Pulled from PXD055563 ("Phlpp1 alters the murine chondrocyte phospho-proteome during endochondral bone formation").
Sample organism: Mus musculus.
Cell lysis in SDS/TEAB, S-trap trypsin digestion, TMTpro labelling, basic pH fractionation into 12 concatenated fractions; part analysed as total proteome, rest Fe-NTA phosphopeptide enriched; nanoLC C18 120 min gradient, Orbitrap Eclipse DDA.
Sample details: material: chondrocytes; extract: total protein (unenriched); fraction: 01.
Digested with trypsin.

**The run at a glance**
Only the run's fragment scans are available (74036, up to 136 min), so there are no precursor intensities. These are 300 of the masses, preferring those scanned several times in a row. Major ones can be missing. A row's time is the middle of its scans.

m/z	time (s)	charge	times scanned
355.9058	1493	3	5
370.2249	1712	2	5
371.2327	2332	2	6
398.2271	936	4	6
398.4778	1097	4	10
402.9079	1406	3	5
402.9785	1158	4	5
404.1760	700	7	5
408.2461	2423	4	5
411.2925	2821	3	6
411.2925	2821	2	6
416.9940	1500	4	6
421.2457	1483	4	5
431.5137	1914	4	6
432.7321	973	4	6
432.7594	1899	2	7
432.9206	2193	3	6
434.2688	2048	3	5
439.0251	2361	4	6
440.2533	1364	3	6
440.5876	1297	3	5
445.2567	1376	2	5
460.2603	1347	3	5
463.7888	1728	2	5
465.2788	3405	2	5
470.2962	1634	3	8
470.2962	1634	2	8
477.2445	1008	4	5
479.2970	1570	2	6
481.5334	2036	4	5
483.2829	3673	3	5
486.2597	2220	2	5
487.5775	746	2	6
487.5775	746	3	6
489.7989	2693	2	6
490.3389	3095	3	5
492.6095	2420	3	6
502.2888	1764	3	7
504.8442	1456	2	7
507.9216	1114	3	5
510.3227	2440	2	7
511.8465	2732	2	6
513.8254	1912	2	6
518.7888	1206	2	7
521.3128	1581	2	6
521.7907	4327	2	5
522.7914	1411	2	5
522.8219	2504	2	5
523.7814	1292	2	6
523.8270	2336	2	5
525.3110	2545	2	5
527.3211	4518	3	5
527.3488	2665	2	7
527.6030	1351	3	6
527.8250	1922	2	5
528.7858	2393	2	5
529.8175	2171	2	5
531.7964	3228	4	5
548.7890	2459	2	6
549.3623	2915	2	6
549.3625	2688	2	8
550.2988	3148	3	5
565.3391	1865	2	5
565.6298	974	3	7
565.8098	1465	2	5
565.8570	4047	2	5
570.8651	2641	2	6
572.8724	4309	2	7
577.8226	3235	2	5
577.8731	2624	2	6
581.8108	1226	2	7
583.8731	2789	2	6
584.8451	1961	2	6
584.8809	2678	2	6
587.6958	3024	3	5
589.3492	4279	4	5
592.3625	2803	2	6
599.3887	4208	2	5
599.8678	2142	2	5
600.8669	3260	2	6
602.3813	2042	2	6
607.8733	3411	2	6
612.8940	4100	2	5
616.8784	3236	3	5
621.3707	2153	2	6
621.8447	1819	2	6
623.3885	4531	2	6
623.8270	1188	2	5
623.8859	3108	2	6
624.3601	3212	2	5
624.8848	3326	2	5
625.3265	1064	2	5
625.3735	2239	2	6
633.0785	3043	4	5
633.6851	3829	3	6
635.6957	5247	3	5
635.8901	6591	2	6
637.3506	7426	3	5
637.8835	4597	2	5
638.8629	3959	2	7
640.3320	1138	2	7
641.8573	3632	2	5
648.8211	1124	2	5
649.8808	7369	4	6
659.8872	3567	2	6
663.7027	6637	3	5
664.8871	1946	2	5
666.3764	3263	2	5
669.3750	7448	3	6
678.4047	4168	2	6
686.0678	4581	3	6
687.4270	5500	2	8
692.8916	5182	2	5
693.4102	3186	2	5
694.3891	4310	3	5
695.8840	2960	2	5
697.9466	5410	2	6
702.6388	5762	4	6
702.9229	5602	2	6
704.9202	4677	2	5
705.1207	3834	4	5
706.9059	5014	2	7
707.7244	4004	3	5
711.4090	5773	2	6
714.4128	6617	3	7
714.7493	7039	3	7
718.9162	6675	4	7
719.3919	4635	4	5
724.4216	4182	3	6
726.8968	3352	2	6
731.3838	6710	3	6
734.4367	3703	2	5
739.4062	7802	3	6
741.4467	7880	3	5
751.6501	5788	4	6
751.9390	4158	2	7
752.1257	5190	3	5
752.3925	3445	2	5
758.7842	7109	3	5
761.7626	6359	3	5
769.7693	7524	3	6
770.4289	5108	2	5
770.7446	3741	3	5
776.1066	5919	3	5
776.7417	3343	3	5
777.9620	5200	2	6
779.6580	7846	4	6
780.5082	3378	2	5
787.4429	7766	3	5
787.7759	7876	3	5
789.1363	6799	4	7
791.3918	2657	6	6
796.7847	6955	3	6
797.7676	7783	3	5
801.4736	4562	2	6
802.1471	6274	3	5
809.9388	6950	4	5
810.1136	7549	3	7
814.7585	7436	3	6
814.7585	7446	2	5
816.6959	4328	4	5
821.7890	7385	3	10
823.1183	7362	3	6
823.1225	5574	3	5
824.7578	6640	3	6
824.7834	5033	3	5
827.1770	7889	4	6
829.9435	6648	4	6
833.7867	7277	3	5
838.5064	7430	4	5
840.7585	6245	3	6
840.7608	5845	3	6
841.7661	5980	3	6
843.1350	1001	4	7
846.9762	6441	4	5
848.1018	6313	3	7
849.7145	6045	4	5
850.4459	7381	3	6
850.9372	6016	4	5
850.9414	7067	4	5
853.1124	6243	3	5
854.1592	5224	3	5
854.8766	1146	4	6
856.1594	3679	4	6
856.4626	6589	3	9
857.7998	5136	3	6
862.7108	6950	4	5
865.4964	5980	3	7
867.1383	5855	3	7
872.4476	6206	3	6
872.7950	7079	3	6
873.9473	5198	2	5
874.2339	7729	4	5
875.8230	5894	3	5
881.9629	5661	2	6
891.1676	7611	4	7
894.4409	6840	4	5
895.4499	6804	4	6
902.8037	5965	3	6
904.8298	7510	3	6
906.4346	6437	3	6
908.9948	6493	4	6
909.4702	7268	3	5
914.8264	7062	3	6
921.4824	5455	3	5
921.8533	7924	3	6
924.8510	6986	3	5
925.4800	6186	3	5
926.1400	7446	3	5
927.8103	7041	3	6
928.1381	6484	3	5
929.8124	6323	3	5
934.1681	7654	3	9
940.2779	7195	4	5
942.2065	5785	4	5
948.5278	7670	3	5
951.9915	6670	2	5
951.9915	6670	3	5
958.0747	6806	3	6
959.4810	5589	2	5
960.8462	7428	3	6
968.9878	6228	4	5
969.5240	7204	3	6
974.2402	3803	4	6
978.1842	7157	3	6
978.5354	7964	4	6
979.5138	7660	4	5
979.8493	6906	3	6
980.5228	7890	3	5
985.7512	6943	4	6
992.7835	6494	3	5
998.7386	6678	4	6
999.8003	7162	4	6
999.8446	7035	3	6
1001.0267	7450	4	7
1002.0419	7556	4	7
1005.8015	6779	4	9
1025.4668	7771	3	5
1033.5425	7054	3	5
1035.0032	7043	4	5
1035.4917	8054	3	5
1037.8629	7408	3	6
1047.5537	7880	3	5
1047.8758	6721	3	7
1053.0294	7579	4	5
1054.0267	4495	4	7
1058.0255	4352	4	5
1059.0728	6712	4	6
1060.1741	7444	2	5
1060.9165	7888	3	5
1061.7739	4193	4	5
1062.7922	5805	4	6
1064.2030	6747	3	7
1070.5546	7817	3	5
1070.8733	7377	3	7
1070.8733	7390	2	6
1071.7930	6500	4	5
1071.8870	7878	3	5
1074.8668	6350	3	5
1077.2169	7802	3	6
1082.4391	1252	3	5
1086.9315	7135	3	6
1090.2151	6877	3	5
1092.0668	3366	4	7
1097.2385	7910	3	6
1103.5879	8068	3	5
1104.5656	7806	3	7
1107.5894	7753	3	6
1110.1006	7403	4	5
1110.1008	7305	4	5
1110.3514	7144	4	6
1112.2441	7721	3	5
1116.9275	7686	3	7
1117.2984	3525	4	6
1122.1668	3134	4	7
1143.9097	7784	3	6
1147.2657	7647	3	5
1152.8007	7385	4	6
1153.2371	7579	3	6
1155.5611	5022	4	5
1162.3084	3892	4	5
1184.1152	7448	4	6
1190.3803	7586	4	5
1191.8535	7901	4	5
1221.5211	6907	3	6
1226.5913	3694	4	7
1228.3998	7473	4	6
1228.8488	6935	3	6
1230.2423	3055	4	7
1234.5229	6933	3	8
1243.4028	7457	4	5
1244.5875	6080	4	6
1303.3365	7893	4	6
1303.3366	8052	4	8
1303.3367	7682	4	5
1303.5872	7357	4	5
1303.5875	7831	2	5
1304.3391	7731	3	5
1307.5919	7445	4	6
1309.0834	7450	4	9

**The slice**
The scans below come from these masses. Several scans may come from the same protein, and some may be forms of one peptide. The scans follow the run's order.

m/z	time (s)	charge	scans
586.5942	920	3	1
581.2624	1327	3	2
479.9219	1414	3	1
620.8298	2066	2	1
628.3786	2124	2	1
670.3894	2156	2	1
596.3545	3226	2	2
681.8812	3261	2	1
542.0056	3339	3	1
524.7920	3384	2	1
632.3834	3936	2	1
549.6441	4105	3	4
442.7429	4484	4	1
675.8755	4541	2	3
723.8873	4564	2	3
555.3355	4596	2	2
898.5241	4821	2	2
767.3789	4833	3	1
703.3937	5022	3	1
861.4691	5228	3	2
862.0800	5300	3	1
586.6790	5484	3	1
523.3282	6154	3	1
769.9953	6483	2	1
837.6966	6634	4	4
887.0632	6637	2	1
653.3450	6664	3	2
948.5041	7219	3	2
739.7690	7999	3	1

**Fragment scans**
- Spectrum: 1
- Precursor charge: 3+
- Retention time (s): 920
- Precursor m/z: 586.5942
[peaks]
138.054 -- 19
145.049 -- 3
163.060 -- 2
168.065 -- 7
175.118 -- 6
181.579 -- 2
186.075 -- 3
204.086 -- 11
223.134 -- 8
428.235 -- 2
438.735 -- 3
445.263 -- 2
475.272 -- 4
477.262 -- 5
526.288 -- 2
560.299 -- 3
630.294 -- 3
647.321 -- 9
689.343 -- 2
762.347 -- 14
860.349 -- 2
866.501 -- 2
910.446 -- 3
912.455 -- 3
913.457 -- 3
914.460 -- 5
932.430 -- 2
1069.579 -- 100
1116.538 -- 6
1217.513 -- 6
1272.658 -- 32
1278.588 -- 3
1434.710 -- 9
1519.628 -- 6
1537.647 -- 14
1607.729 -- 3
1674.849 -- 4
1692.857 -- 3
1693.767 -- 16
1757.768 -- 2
Peptide: [TMTpro]-GDM[Oxidation]EQN[Deamidated]DSDNRR - confident
Peak identities:
  762.347 y6
  647.321 y5
  223.134 y3^2
  175.118 y1
  1217.513 y10-CH4SO
  477.262 b2
  560.299 b3-CH4SO
  630.294 y5-NH3
  445.263 y3
  860.349 y7-NH3
  428.235 y3-NH3
  932.430 b6-CH4SO
  689.343 b4-CH4SO
  1757.768 precursor

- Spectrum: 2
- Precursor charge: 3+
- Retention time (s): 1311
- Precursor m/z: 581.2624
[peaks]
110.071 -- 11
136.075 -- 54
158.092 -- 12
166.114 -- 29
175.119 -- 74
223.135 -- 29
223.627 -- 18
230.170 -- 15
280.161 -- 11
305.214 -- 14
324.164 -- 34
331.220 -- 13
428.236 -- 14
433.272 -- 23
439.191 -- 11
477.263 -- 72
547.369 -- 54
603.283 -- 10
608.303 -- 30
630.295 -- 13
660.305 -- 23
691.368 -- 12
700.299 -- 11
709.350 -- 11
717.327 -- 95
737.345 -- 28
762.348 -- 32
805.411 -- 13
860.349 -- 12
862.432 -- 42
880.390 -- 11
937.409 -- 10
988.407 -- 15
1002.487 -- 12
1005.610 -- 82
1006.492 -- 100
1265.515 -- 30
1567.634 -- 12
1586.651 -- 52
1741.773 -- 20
Against scan 1, the neutral mass is about 16.00 Da lighter. Shared peaks include that scan's b2, y1, y3^2 and y6.
Peptide: [TMTpro]-GDMEQN[Deamidated]DSDNRR - confident
Peak identities:
  175.119 y1
  477.263 b2
  324.164 y5^2
  762.348 y6
  1265.515 y10
  608.303 b3
  166.114 y2^2
  223.135 y3^2
  737.345 b4
  1741.773 precursor
  988.407 y8-NH3
  305.214 tag ion
  428.236 y3-NH3
  331.220 y2
  630.295 y5-NH3
  158.092 y1-NH3
  860.349 y7-NH3
  439.191 y7^2
  709.350 a4

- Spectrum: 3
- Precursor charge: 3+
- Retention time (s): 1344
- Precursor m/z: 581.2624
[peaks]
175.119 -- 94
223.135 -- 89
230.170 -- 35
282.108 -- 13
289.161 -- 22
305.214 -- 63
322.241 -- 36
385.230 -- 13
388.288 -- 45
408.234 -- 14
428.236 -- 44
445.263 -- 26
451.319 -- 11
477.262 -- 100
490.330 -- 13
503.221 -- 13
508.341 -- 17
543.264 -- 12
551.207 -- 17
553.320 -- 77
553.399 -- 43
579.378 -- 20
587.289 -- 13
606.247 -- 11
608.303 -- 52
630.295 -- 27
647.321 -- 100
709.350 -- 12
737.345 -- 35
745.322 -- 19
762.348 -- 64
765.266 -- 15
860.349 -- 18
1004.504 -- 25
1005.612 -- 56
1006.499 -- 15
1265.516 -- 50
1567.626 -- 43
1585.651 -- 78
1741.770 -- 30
Same precursor as scan 2. Recurring here: scan 2's b2, b3, b4, y1, y3^2, y6 and y10.
Peptide: [TMTpro]-GDMEQN[Deamidated]DSDNRR - confident
Peak identities:
  647.321 y5
  477.262 b2
  175.119 y1
  223.135 y3^2
  762.348 y6
  305.214 tag ion
  608.303 b3
  1265.516 y10
  428.236 y3-NH3
  737.345 b4
  1741.770 precursor
  630.295 y5-NH3
  445.263 y3
  745.322 y6-NH3
  860.349 y7-NH3
  503.221 y8^2
  709.350 a4
  543.264 y4-NH3

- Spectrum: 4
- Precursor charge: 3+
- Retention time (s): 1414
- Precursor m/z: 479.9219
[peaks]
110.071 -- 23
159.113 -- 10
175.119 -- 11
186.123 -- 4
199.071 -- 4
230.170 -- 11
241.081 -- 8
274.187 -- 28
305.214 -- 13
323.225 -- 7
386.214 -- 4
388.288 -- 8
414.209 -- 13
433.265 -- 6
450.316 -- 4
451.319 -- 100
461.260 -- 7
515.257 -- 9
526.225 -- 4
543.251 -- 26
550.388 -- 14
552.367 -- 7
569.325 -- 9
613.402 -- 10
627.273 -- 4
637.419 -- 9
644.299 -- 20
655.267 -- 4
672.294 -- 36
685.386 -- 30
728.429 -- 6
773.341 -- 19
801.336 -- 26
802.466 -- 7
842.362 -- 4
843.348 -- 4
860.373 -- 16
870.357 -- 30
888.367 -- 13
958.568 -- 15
Peptide: RQEEEESVK[TMTpro] - confident
Peak identities:
  451.319 y1
  672.294 b5
  870.357 b7-H2O
  543.251 b4
  801.336 b6
  644.299 a5
  773.341 a6
  860.373 a7
  550.388 y2
  414.209 b3
  888.367 b7
  305.214 tag ion
  515.257 a4
  637.419 y3
  386.214 a3
  655.267 b5-NH3
  526.225 b4-NH3

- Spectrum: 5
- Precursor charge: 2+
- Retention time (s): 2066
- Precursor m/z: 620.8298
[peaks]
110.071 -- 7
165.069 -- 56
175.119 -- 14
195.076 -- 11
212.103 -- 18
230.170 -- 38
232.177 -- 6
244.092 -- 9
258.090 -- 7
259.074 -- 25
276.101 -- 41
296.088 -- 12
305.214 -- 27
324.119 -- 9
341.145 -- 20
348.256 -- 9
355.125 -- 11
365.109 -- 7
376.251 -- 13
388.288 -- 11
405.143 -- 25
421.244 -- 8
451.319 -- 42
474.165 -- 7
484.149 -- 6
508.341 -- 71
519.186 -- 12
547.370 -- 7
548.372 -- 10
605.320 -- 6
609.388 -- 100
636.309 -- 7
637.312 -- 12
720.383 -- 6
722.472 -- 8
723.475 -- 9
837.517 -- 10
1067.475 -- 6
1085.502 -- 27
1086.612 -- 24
Peptide: M[Oxidation]QENITGK[TMTpro] - confident
Peak identities:
  609.388 y3
  508.341 y2
  451.319 y1
  276.101 b2
  305.214 tag ion
  405.143 b3
  259.074 b2-NH3
  341.145 b3-CH4SO
  212.103 b2-CH4SO
  519.186 b4
  244.092 internal-EN
  722.472 y4
  258.090 b2-H2O

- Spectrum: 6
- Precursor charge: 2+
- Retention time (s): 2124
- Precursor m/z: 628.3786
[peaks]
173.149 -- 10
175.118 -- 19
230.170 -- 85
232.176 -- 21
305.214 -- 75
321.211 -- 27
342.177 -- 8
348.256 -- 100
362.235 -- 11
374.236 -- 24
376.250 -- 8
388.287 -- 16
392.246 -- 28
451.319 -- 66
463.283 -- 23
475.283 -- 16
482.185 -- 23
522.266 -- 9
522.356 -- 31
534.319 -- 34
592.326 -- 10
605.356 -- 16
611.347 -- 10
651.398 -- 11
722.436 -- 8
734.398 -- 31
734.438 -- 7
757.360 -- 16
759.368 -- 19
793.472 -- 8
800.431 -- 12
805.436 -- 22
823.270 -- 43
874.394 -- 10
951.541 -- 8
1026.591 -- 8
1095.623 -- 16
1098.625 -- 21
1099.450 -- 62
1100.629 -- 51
Peptide: [TMTpro]-SAAAEAK[TMTpro] - confident
Peak identities:
  305.214 tag ion
  451.319 y1
  534.319 b3
  522.356 y2
  734.398 b5
  392.246 b1
  463.283 b2
  805.436 b6
  605.356 b4
  651.398 y3
  793.472 y5
  722.436 y4

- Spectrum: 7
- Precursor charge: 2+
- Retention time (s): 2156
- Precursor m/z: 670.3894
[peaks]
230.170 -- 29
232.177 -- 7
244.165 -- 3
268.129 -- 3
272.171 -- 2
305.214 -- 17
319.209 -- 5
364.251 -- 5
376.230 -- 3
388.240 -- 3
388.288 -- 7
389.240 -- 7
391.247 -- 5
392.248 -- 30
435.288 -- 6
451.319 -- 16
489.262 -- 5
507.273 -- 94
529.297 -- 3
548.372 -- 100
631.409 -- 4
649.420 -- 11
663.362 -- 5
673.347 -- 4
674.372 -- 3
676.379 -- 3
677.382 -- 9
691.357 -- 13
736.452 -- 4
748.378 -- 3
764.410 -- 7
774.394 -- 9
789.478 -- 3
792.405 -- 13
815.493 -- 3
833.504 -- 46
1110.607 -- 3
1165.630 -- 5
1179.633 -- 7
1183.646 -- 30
Peptide: [TMTpro]-SDPSTPK[TMTpro] - confident
Peak identities:
  548.372 y2
  507.273 b2
  833.504 y5
  392.248 b1
  305.214 tag ion
  451.319 y1
  691.357 b4
  792.405 b5
  649.420 y3
  774.394 b5-H2O
  764.410 a5
  364.251 a1
  663.362 a4
  489.262 b2-H2O
  736.452 y4
  631.409 y3-H2O
  673.347 b4-H2O
  815.493 y5-H2O

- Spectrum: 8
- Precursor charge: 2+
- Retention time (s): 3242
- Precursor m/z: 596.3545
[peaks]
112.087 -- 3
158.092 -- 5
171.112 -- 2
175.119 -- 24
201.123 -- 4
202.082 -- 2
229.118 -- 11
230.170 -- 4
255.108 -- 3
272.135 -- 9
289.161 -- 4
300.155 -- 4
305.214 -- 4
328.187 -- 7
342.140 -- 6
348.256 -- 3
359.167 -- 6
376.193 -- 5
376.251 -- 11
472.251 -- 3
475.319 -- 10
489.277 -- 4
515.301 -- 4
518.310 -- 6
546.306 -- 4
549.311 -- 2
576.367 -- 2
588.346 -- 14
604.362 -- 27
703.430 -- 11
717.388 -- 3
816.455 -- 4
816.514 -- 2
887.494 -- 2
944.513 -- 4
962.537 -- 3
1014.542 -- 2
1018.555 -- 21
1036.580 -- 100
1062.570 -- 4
Peptide: [TMTpro]-AVEVISNR - confident
Peak identities:
  604.362 b3
  175.119 y1
  588.346 y5
  703.430 b4
  229.118 internal-VE
  376.251 b1
  475.319 b2
  272.135 y2-NH3
  328.187 internal-VEV
  359.167 y3-NH3
  158.092 y1-NH3
  376.193 y3
  201.123 internal-IS
  816.455 y7
  489.277 y4
  289.161 y2
  305.214 tag ion
  717.388 y6
  348.256 a1
  112.087 immonium R-NH3
  472.251 y4-NH3
  576.367 a3
  202.082 internal-SN
  816.514 b5

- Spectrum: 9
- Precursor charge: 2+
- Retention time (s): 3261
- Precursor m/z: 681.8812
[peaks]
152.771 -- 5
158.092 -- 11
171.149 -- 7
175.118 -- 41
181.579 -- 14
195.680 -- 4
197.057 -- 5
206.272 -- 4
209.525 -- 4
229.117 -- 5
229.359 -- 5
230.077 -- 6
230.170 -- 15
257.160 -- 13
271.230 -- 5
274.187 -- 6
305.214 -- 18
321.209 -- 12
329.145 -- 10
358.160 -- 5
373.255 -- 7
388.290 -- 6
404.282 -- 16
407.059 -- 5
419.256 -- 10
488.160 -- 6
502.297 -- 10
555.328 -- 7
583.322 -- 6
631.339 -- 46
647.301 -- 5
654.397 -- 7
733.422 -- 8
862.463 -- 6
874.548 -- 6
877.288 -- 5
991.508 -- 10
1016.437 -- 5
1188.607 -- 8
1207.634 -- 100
Peptide: [TMTpro]-VVNDEEVVR - fairly confident
Peak identities:
  631.339 y5
  175.118 y1
  305.214 tag ion
  404.282 b1
  257.160 y2-NH3
  158.092 y1-NH3
  329.145 internal-VND
  502.297 y4
  373.255 y3
  488.160 internal-NDEE
  274.187 y2
  358.160 internal-EEV

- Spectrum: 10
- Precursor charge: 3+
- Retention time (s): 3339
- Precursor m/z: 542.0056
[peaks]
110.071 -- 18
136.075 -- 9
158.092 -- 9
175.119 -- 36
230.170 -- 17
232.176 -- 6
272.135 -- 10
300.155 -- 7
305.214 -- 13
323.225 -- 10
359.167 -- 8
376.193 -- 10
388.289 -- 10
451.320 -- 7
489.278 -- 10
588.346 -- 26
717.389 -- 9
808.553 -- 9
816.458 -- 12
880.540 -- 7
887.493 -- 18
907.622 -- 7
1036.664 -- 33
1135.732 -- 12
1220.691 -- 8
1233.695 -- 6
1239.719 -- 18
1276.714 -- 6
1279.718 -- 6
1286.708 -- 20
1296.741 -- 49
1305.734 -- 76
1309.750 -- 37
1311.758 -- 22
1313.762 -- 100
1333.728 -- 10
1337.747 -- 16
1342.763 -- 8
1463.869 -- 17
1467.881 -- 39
Against scan 8, the neutral mass is about 432.30 Da heavier. Recurring here: that scan's y1, y3, y4, y5, y6 and y7. Shifted by that mass: scan 8's b1 to 808.553 (b2 here), b2 to 907.622 (b3 here), b3 to 1036.664 (b4 here), b4 to 1135.732 (b5 here).
Peptide: [TMTpro]-K[TMTpro]AVEVISNR - confident
Peak identities:
  175.119 y1
  1036.664 b4
  588.346 y5
  887.493 y8
  305.214 tag ion
  816.458 y7
  1135.732 b5
  272.135 y2-NH3
  489.278 y4
  376.193 y3
  717.389 y6
  158.092 y1-NH3
  808.553 b2
  359.167 y3-NH3
  907.622 b3
  300.155 internal-AVE

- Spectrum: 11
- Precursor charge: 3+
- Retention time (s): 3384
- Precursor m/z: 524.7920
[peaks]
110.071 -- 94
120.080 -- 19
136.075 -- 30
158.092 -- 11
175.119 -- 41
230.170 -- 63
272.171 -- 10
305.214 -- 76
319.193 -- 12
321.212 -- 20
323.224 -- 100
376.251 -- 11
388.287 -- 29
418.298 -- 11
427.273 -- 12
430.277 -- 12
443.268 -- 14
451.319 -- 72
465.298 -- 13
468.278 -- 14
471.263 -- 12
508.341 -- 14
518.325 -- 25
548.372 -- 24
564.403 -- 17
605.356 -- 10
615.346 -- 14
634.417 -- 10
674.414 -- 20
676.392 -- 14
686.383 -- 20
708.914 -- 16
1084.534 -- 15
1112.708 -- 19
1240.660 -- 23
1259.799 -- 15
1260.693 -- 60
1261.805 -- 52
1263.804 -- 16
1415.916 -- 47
Peptide: unassigned

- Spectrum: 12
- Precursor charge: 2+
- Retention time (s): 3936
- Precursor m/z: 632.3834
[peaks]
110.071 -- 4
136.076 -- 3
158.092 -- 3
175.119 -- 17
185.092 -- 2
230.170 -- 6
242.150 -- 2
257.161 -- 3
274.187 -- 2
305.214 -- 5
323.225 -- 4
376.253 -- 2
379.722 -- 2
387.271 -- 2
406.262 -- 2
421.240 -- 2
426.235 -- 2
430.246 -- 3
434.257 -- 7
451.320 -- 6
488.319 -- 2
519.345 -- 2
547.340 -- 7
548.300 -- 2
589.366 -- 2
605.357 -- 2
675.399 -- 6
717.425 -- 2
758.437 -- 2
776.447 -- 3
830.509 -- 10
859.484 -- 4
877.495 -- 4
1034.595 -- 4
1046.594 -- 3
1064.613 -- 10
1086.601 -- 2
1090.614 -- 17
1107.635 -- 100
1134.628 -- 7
Peptide: [TMTpro]-ELQTTLVR - confident
Peak identities:
  175.119 y1
  830.509 y7
  547.340 b2
  434.257 b1
  675.399 b3
  305.214 tag ion
  877.495 b5
  859.484 b5-H2O
  776.447 b4
  257.161 y2-NH3
  158.092 y1-NH3
  406.262 a1
  488.319 y4
  274.187 y2
  519.345 a2
  387.271 y3
  589.366 y5
  717.425 y6
  758.437 b4-H2O

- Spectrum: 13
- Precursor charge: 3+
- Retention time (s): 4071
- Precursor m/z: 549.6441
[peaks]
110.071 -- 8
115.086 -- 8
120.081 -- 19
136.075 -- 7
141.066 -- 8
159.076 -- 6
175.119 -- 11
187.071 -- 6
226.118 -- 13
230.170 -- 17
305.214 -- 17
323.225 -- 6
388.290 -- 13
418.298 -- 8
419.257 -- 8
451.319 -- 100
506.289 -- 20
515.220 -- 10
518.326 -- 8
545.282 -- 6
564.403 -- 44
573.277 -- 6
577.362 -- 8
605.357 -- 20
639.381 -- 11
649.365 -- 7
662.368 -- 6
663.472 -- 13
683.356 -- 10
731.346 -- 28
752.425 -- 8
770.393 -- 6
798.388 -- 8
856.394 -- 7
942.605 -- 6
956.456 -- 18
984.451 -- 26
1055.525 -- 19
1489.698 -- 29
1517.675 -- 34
Peptide: ADDGRPFPQVIK[TMTpro] - confident
Peak identities:
  451.319 y1
  564.403 y2
  984.451 b9
  120.081 immonium F
  956.456 a9
  305.214 tag ion
  663.472 y3
  515.220 b5
  518.326 y6^2
  856.394 b8
  159.076 a2
  187.071 b2

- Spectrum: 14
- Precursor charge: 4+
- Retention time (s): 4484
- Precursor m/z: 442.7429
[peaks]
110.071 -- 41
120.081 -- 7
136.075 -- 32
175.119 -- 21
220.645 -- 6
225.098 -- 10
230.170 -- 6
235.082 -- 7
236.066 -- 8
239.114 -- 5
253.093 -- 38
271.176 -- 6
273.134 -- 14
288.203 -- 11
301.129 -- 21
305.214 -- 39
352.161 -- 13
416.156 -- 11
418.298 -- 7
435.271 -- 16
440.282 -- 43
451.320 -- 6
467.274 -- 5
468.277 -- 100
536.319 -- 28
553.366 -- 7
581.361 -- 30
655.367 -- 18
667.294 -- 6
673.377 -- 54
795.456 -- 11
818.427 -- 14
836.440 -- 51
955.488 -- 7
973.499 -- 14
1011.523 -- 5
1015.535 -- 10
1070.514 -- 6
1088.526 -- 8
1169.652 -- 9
Peptide: [TMTpro]-YLVDHYHTFLR - confident
Peak identities:
  468.277 b1
  673.377 y5
  836.440 y6
  440.282 a1
  110.071 immonium H
  305.214 tag ion
  253.093 internal-DH
  136.075 immonium Y
  581.361 b2
  536.319 y4
  175.119 y1
  301.129 internal-HY
  655.367 y5-H2O
  435.271 y3
  818.427 y6-H2O
  273.134 internal-HY-CO
  973.499 y7
  352.161 internal-VDH
  288.203 y2
  795.456 b4
  416.156 internal-DHY
  225.098 internal-DH-CO
  1088.526 y8
  955.488 y7-H2O
  120.081 immonium F
  553.366 a2
  271.176 y2-NH3
  1070.514 y8-H2O
  239.114 internal-HT

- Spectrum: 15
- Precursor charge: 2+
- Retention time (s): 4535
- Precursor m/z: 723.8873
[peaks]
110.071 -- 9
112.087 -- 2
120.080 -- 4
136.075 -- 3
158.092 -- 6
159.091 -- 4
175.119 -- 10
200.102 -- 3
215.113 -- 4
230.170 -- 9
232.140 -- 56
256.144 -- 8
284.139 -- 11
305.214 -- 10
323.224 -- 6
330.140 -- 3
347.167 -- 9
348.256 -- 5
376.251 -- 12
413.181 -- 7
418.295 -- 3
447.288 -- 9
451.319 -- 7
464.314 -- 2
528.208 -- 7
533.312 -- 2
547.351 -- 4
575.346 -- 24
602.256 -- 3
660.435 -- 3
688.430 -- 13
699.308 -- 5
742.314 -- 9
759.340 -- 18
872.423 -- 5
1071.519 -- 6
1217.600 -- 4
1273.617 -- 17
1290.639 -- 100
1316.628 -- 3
Peptide: [TMTpro]-AAQLPWEDGR - confident
Peak identities:
  232.140 y2
  575.346 b3
  759.340 y6
  688.430 b4
  376.251 b1
  284.139 internal-PW
  175.119 y1
  305.214 tag ion
  742.314 y6-NH3
  447.288 b2
  347.167 y3
  256.144 internal-PW-CO
  413.181 internal-PWE
  528.208 internal-PWED
  1071.519 y9
  158.092 y1-NH3
  348.256 a1
  872.423 y7
  215.113 y2-NH3
  547.351 a3
  159.091 immonium W
  660.435 a4
  200.102 internal-AQ
  330.140 y3-NH3
  112.087 immonium R-NH3

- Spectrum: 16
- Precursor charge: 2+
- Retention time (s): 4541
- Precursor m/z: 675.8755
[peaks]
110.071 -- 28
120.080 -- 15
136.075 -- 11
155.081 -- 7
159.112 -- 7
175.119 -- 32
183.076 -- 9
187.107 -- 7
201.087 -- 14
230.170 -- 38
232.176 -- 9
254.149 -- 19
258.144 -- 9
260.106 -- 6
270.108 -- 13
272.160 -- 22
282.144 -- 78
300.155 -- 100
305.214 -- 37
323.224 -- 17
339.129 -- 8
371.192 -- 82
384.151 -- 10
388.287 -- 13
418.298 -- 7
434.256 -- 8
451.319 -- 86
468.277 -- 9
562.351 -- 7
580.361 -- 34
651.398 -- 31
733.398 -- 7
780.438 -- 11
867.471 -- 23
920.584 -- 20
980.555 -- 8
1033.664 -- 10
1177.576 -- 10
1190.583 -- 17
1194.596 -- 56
Peptide: [Acetyl]-ASVALSEAEK[TMTpro] - confident
Peak identities:
  300.155 b3
  451.319 y1
  371.192 b4
  282.144 b3-H2O
  305.214 tag ion
  580.361 y2
  651.398 y3
  867.471 y5
  272.160 a3
  201.087 b2
  780.438 y4
  258.144 internal-SVA
  183.076 b2-H2O
  980.555 y6
  187.107 internal-SV
  562.351 y2-H2O
  159.112 internal-SV-CO

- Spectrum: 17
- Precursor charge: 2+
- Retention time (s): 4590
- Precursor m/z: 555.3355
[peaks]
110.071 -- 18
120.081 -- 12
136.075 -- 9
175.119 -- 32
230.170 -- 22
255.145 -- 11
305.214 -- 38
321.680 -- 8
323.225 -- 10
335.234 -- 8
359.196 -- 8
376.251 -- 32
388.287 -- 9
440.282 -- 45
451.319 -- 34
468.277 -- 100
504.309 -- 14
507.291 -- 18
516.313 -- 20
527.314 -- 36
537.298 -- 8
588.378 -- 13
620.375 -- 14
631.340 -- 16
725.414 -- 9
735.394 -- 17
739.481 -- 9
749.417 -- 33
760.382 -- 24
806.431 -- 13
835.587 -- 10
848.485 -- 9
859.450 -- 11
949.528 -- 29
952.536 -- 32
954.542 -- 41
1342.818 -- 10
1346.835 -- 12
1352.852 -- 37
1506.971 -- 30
Peptide: [TMTpro]-SVSFLPR - fairly confident
Peak identities:
  305.214 tag ion
  175.119 y1
  120.081 immonium F
  255.145 y2-NH3
  725.414 b4

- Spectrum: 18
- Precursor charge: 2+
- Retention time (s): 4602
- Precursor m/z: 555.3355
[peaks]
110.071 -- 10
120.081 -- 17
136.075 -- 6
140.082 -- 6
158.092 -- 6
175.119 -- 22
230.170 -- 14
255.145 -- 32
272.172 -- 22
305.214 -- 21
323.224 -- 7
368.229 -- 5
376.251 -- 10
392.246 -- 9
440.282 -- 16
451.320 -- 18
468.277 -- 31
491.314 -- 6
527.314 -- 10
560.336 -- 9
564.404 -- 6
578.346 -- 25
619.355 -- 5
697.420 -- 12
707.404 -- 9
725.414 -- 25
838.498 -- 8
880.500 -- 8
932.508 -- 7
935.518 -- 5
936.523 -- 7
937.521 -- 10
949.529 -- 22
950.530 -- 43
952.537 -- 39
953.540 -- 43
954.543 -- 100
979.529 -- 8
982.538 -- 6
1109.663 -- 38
Peptide: [TMTpro]-SVSFLPR - confident
Peak identities:
  1109.663 precursor
  255.145 y2-NH3
  725.414 b4
  578.346 b3
  175.119 y1
  272.172 y2
  305.214 tag ion
  120.081 immonium F
  697.420 a4
  707.404 b4-H2O
  560.336 b3-H2O
  392.246 b1
  838.498 b5
  491.314 b2
  158.092 y1-NH3
  619.355 y5
  368.229 y3-NH3

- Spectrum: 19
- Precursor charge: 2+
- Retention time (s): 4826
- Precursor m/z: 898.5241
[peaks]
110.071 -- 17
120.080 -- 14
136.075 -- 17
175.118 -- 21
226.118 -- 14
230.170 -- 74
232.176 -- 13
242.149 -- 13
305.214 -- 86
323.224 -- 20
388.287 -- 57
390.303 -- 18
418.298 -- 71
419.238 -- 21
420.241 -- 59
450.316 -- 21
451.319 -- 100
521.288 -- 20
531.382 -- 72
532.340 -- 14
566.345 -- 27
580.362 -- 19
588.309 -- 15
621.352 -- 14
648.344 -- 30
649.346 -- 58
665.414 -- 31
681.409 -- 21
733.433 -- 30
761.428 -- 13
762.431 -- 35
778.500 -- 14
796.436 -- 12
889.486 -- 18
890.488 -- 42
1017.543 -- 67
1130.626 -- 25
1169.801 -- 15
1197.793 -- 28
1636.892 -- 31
Peptide: [TMTpro]-DTQLQQIVDK[TMTpro] - confident
Peak identities:
  451.319 y1
  305.214 tag ion
  420.241 b1
  649.346 b3
  890.488 b5
  762.431 b4
  665.414 y3
  566.345 y2
  521.288 b2
  621.352 a3
  778.500 y4

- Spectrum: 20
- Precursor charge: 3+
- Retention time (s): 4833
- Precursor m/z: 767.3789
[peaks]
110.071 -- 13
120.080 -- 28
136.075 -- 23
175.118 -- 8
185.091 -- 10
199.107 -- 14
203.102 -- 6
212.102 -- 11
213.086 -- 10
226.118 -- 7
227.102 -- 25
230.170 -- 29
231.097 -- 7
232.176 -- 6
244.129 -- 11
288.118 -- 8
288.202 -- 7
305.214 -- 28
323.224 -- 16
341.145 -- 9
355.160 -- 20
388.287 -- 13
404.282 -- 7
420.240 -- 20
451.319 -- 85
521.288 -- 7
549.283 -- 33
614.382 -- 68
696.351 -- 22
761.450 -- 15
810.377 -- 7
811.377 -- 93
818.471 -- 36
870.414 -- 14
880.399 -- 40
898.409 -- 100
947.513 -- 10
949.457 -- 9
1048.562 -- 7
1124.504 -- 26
Peptide: [TMTpro]-DEFDSPEQTEGFYK[TMTpro] - confident
Peak identities:
  898.409 b5
  811.377 b4
  451.319 y1
  614.382 y2
  880.399 b5-H2O
  818.471 y4
  549.283 b2
  305.214 tag ion
  120.080 immonium F
  1124.504 b7
  227.102 internal-PE
  136.075 immonium Y
  696.351 b3
  355.160 internal-PEQ
  420.240 b1
  761.450 y3
  199.107 internal-PE-CO
  870.414 a5
  947.513 y5
  185.091 internal-SP
  213.086 internal-TE-H2O
  288.118 internal-TEG
  231.097 internal-TE
  1048.562 y6
  521.288 a2
  203.102 internal-TE-CO

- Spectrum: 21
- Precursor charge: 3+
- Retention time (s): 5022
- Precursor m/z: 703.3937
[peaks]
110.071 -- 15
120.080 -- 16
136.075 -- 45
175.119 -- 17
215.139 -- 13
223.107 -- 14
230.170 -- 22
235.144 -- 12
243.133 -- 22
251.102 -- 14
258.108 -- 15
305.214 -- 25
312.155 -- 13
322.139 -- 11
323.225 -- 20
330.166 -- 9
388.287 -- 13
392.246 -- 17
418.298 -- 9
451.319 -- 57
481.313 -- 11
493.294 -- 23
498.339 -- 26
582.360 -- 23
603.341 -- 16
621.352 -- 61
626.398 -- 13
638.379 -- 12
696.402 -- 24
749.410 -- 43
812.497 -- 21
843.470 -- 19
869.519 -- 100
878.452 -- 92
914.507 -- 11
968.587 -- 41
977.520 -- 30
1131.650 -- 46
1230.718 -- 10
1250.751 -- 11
Peptide: [TMTpro]-STQQEVYVGSVQPILR - confident
Peak identities:
  869.519 y8
  878.452 b5
  621.352 b3
  1131.650 y10
  136.075 immonium Y
  749.410 b4
  968.587 y9
  977.520 b6
  498.339 y4
  305.214 tag ion
  493.294 b2
  812.497 y7
  392.246 b1
  175.119 y1
  603.341 b3-H2O
  258.108 internal-QE
  626.398 y5
  481.313 y4-NH3
  1230.718 y11

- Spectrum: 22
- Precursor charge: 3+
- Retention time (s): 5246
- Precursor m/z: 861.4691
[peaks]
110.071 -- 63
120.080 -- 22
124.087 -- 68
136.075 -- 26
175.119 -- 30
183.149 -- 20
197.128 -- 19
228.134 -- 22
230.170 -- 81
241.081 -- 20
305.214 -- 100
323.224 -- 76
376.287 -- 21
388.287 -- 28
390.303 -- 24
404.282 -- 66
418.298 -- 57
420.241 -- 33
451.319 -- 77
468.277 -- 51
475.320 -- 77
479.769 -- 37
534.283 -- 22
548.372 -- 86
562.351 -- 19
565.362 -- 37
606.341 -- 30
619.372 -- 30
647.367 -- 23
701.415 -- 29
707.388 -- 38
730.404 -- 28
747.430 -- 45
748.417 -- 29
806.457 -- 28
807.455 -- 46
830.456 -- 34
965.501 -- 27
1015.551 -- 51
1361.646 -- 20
Peptide: [TMTpro]-LSGGQSEEEASINLNAINK[TMTpro] - fairly confident
Peak identities:
  305.214 tag ion
  451.319 y1
  418.298 b1
  747.430 b5
  565.362 y2
  619.372 b4
  730.404 b5-NH3
  390.303 a1
  1361.646 b11-H2O
  562.351 b3

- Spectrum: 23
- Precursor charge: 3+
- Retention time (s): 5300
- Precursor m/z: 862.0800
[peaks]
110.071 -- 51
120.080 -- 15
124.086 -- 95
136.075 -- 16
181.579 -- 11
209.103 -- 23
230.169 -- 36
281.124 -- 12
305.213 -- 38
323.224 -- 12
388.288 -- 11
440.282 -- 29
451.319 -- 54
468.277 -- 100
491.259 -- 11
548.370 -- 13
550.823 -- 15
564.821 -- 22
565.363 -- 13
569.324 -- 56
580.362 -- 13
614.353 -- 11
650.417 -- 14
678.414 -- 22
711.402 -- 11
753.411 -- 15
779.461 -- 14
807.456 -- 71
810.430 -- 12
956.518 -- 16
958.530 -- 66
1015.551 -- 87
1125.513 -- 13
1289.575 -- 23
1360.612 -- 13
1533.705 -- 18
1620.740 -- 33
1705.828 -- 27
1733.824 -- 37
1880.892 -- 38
Peptide: [TMTpro]-YTPSGQSGAAASESLFISNHAY + a sodium ion in place of a proton (+21.982 Da) (site open) - tentative
Peak identities:
  468.277 b1
  569.324 b2
  110.071 immonium H
  305.213 tag ion
  1880.892 b16
  1733.824 b15
  1620.740 b14
  440.282 a1
  1705.828 a15
  1289.575 y11
  1533.705 b13
  136.075 immonium Y
  753.411 b4
  120.080 immonium F
  1360.612 y12
  810.430 b5

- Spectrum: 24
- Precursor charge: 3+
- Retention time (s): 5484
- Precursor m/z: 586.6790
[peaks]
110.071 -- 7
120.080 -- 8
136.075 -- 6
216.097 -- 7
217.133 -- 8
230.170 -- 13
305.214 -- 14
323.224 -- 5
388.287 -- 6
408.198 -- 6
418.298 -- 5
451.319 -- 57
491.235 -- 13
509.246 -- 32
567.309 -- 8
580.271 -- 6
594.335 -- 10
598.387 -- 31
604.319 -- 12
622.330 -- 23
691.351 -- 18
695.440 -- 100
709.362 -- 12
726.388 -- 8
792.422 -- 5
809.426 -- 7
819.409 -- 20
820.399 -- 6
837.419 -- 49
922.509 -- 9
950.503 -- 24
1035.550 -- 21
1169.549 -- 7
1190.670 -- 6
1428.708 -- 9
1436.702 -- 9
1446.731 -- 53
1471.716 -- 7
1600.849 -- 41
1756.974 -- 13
Peptide: HGVNTISQIIPFK[TMTpro] - confident
Peak identities:
  695.440 y3
  451.319 y1
  837.419 b8
  509.246 b5
  598.387 y2
  950.503 b9
  622.330 b6
  819.409 b8-H2O
  691.351 b7-H2O
  305.214 tag ion
  491.235 b5-H2O
  604.319 b6-H2O
  709.362 b7
  594.335 a6
  922.509 a9
  120.080 immonium F
  216.097 internal-NT
  809.426 a8
  110.071 immonium H
  408.198 b4
  820.399 b8-NH3

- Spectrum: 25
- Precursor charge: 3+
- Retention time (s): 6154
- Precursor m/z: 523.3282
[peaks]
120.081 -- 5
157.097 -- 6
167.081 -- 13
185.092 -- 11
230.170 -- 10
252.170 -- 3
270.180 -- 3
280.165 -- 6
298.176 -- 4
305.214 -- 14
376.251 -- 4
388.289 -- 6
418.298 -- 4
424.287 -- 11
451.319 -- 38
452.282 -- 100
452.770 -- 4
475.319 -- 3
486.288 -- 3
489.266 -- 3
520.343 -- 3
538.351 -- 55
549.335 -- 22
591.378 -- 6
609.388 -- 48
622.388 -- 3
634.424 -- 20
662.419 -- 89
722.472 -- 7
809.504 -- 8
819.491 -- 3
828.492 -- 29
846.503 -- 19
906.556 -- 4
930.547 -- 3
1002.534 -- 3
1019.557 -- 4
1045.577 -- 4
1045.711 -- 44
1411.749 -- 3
Peptide: [TMTpro]-FPLPSIASK[TMTpro] - confident
Peak identities:
  452.282 b1
  662.419 b3
  538.351 y2
  609.388 y3
  451.319 y1
  828.492 b5-H2O
  549.335 b2
  634.424 a3
  846.503 b5
  305.214 tag ion
  167.081 internal-PS-H2O
  424.287 a1
  185.092 internal-PS
  809.504 y5
  722.472 y4
  591.378 y3-H2O
  157.097 internal-PS-CO
  280.165 internal-LPS-H2O
  120.081 immonium F
  906.556 y6
  298.176 internal-LPS
  520.343 y2-H2O

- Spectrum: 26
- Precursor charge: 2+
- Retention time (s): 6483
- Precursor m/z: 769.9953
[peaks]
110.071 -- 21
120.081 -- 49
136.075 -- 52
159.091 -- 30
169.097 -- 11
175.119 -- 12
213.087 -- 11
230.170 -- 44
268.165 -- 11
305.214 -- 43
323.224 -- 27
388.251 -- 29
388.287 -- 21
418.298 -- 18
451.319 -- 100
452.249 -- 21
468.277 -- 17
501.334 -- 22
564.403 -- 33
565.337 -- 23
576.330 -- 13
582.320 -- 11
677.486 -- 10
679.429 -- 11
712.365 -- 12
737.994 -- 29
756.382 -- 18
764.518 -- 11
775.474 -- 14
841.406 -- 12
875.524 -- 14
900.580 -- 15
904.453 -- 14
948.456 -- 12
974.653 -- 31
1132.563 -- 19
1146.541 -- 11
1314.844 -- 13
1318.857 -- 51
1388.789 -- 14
Peptide: [TMTpro]-M[Oxidation]LPLSLLK[TMTpro] - confident
Peak identities:
  451.319 y1
  305.214 tag ion
  564.403 y2
  974.653 y6
  737.994 precursor-CH4SO^2
  565.337 b2
  501.334 b2-CH4SO
  452.249 b1
  775.474 b4
  764.518 y4
  677.486 y3

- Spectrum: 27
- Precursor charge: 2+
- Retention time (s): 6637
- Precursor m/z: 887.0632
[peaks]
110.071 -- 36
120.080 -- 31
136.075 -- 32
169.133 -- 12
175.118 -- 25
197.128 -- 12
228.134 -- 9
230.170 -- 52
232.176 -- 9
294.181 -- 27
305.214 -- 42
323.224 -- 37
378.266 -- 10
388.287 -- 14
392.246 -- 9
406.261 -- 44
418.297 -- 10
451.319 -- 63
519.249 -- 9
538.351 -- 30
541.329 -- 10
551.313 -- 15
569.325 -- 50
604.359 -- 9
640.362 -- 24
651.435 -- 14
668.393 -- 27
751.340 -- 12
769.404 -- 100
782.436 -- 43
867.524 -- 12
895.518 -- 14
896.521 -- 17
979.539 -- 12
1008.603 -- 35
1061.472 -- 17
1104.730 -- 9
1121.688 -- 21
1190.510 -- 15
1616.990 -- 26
Peptide: [TMTpro]-TYVGGILLLSK[TMTpro] with an M+1 precursor - confident
Peak identities:
  451.319 y1
  569.325 b2
  406.261 b1
  782.436 b5
  305.214 tag ion
  1008.603 b7
  136.075 immonium Y
  538.351 y2
  668.393 b3
  1121.688 b8
  896.521 b6+i
  551.313 b2-H2O
  651.435 y3
  895.518 b6
  867.524 a6
  378.266 a1
  541.329 a2
  1104.730 y8
  228.134 internal-GGI

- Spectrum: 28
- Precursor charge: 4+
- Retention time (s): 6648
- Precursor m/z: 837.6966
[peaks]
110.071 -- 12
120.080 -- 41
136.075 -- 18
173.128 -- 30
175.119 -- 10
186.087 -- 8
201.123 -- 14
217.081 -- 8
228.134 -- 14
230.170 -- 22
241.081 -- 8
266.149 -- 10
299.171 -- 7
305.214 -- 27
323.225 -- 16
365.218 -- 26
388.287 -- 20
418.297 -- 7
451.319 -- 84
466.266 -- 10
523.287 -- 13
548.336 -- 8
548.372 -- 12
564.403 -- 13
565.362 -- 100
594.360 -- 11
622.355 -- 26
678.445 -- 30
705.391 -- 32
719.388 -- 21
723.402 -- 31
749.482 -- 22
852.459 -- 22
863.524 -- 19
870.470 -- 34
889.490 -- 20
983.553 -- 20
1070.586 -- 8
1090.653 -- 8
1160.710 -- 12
Peptide: TVPPAVTGVTFLSGGQSEEEASINLNAINK[TMTpro] - fairly confident
Peak identities:
  565.362 y2
  451.319 y1
  120.080 immonium F
  705.391 b8-H2O
  723.402 b8
  173.128 a2
  678.445 y3
  305.214 tag ion
  365.218 internal-VPPA
  749.482 y4
  863.524 y5
  201.123 b2
  228.134 internal-IN
  523.287 internal-PPAVTG
  466.266 b5
  266.149 internal-PPA
  186.087 internal-GQ
  1090.653 y7
  217.081 internal-SE
  1070.586 b11
  548.336 y2-NH3
  299.171 internal-LNA

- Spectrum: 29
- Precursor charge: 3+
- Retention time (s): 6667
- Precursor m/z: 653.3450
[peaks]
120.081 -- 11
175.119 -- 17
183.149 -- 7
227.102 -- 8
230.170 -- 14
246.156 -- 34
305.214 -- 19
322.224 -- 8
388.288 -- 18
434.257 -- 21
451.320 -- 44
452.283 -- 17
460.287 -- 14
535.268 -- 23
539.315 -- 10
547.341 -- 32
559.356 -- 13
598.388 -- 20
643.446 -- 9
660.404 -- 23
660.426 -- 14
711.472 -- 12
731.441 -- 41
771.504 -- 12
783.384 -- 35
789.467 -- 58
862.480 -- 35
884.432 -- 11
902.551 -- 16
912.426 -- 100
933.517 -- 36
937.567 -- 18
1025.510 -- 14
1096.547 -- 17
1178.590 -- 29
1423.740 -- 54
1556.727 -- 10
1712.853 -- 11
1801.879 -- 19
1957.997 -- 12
Peptide: [TMTpro]-FSN[Deamidated]EEIAMATVTALR - fairly confident
Peak identities:
  912.426 b5
  731.441 y7
  933.517 y9
  783.384 b4
  862.480 y8
  660.404 y6
  305.214 tag ion
  452.283 b1
  1096.547 b7
  175.119 y1
  1025.510 b6
  460.287 y4
  559.356 y5
  120.081 immonium F
  884.432 a5
  539.315 b2

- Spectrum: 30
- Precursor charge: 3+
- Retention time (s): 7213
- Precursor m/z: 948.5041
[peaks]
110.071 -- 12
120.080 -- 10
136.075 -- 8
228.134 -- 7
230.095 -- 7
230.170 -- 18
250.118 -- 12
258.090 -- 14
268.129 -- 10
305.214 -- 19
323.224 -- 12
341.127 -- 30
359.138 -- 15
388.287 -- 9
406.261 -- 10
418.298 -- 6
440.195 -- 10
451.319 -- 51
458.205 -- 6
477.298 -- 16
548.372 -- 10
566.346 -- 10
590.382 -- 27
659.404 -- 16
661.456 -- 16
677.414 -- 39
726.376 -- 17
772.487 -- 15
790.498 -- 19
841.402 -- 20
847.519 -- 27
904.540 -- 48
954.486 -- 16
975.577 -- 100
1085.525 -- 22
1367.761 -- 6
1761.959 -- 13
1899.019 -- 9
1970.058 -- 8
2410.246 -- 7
Peptide: [TMTpro]-TALSIGGAPC[Carbamidomethyl]TVLNVMLDC[Carbamidomethyl]DK[TMTpro] - confident
Peak identities:
  975.577 b8
  451.319 y1
  904.540 b7
  677.414 b4
  341.127 internal-PC[Carbamidomethyl]T-H2O
  590.382 b3
  847.519 b6
  1085.525 y6
  841.402 y4
  305.214 tag ion
  790.498 b5
  726.376 y3
  954.486 y5
  477.298 b2
  659.404 b4-H2O
  359.138 internal-PC[Carbamidomethyl]T
  772.487 b5-H2O
  258.090 internal-PC[Carbamidomethyl]
  406.261 b1
  566.346 y2
  228.134 internal-LN
  230.095 internal-PC[Carbamidomethyl]-CO
  458.205 internal-PC[Carbamidomethyl]TV

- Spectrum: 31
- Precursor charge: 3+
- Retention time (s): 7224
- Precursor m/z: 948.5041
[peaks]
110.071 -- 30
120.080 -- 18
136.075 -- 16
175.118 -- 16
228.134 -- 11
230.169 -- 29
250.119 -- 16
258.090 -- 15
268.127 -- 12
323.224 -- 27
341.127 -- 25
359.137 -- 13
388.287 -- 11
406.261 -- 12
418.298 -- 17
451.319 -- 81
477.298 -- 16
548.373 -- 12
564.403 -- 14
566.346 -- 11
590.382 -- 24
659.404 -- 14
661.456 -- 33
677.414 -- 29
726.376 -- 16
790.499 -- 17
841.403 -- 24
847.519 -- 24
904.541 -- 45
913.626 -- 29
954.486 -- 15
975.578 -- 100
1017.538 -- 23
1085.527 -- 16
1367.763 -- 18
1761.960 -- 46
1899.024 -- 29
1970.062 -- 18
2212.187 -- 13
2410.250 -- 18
Same precursor as scan 30 and at about the same time. Recurring here: scan 30's b7, b8, y1, y2, y3, y4, y5 and y6.
Peptide: [TMTpro]-TALSIGGAPC[Carbamidomethyl]TVLNVMLDC[Carbamidomethyl]DK[TMTpro] - confident
Peak identities:
  975.578 b8
  451.319 y1
  904.541 b7
  677.414 b4
  341.127 internal-PC[Carbamidomethyl]T-H2O
  590.382 b3
  847.519 b6
  841.403 y4
  790.499 b5
  1085.527 y6
  726.376 y3
  477.298 b2
  258.090 internal-PC[Carbamidomethyl]
  954.486 y5
  659.404 b4-H2O
  359.137 internal-PC[Carbamidomethyl]T
  406.261 b1
  228.134 internal-LN
  566.346 y2

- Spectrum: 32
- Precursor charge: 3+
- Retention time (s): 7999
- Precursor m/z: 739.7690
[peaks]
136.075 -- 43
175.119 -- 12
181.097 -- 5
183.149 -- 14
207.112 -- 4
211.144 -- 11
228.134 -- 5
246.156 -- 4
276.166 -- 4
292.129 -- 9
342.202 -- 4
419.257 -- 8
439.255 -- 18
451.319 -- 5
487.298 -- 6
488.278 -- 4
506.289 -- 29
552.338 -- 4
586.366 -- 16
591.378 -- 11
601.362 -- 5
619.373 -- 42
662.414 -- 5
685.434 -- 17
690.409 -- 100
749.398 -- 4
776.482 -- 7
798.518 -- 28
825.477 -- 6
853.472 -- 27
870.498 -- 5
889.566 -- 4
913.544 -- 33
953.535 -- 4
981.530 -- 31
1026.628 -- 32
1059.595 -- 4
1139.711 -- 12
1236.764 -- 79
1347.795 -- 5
Peptide: [TMTpro]-NSLAYQPLLDLVVQLAR - confident
Peak identities:
  690.409 b4
  1236.764 y11
  136.075 immonium Y
  619.373 b3
  913.544 y8
  1026.628 y9
  981.530 b6
  506.289 b2
  798.518 y7
  853.472 b5
  439.255 internal-PLLD
  685.434 y6
  586.366 y5
  183.149 internal-PL-CO
  175.119 y1
  1139.711 y10
  211.144 internal-PL
  591.378 a3
  292.129 internal-YQ
  419.257 b1
  487.298 y4
  825.477 a5
  1347.795 y12-NH3
  601.362 b3-H2O
  662.414 a4
  228.134 internal-VQ
  552.338 internal-PLLDL
  488.278 b2-H2O
  953.535 a6
  342.202 internal-LLD
  246.156 y2

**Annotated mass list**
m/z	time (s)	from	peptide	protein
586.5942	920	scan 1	[TMTpro]-GDM[Oxidation]EQN[Deamidated]DSDNRR	G3bp2
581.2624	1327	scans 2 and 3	[TMTpro]-GDMEQN[Deamidated]DSDNRR	G3bp2
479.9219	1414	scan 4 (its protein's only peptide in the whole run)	RQEEEESVK[TMTpro]	Ythdf2 (rests on one peptide)
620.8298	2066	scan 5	M[Oxidation]QENITGK[TMTpro]	Rsl1d1
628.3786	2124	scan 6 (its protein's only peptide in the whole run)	[TMTpro]-SAAAEAK[TMTpro]	Sh3pxd2a (or a close relative) (rests on one peptide)
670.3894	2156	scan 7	[TMTpro]-SDPSTPK[TMTpro]	Rsl1d1
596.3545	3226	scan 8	[TMTpro]-AVEVISNR	Rsl1d1
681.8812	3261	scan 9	[TMTpro]-VVNDEEVVR	Utp20
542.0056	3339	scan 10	[TMTpro]-K[TMTpro]AVEVISNR	Rsl1d1
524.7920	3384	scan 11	no label	-
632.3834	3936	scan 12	[TMTpro]-ELQTTLVR	Utp20
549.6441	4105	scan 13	ADDGRPFPQVIK[TMTpro]	Aldoa
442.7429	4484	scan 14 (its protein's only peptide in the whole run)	[TMTpro]-YLVDHYHTFLR	Tmem254 (rests on one peptide)
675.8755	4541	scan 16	[Acetyl]-ASVALSEAEK[TMTpro]	Exosc7
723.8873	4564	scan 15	[TMTpro]-AAQLPWEDGR	B4galt7
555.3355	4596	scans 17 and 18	[TMTpro]-SVSFLPR	Utp20 (or a close relative)
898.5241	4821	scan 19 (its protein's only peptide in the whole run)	[TMTpro]-DTQLQQIVDK[TMTpro]	Ppp3r1 (rests on one peptide)
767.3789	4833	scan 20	[TMTpro]-DEFDSPEQTEGFYK[TMTpro]	Rsl1d1
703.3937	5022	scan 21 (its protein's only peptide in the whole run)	[TMTpro]-STQQEVYVGSVQPILR	Kif22 (rests on one peptide)
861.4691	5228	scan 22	[TMTpro]-LSGGQSEEEASINLNAINK[TMTpro]	Aldoa
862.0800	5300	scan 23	[TMTpro]-YTPSGQSGAAASESLFISNHAY, carrying a sodium ion in place of a proton (+21.982 Da) at an undetermined site (only a guess)	Aldoa, if the peptide is right
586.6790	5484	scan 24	HGVNTISQIIPFK[TMTpro]	Rsl1d1
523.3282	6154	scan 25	[TMTpro]-FPLPSIASK[TMTpro]	Utp20
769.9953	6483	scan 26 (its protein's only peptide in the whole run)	[TMTpro]-M[Oxidation]LPLSLLK[TMTpro]	Lsm4 (rests on one peptide)
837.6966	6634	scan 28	TVPPAVTGVTFLSGGQSEEEASINLNAINK[TMTpro]	Aldoa
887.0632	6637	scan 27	[TMTpro]-TYVGGILLLSK[TMTpro] with an M+1 precursor	B4galt7
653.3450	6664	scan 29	[TMTpro]-FSN[Deamidated]EEIAMATVTALR	Aldoa
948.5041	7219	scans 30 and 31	[TMTpro]-TALSIGGAPC[Carbamidomethyl]TVLNVMLDC[Carbamidomethyl]DK[TMTpro]	B4galt7
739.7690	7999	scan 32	[TMTpro]-NSLAYQPLLDLVVQLAR	Utp20

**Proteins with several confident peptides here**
- Scans 5, 7, 8, 10, 20 and 24: 6 peptides of Ribosomal L1 domain-containing protein 1 (Rsl1d1, Q8BVY0). These scans cover residues 38-46, 101-114, 120-132, 368-375 and 381-387 of its 452 residues.
- Scans 9, 12, 17, 18, 25 and 32: 5 peptides of Small subunit processome component 20 homolog (Utp20, Q5XG71). These scans cover residues 100-116, 1761-1767, 1812-1820, 1887-1894 and 2143-2151 of its 2788 residues. 1 of the peptides could also come from a close relative.
- Scans 13, 22, 28 and 29: 4 peptides of Fructose-bisphosphate aldolase A (Aldoa, P05064). These scans cover residues 88-99, 244-258 and 260-289 of its 364 residues. Scan 23 may belong here too.
- Scans 15, 27, 30 and 31: 3 peptides of Beta-1,4-galactosyltransferase 7 (B4galt7, Q8R087). These scans cover residues 8-17, 198-208 and 298-318 of its 327 residues.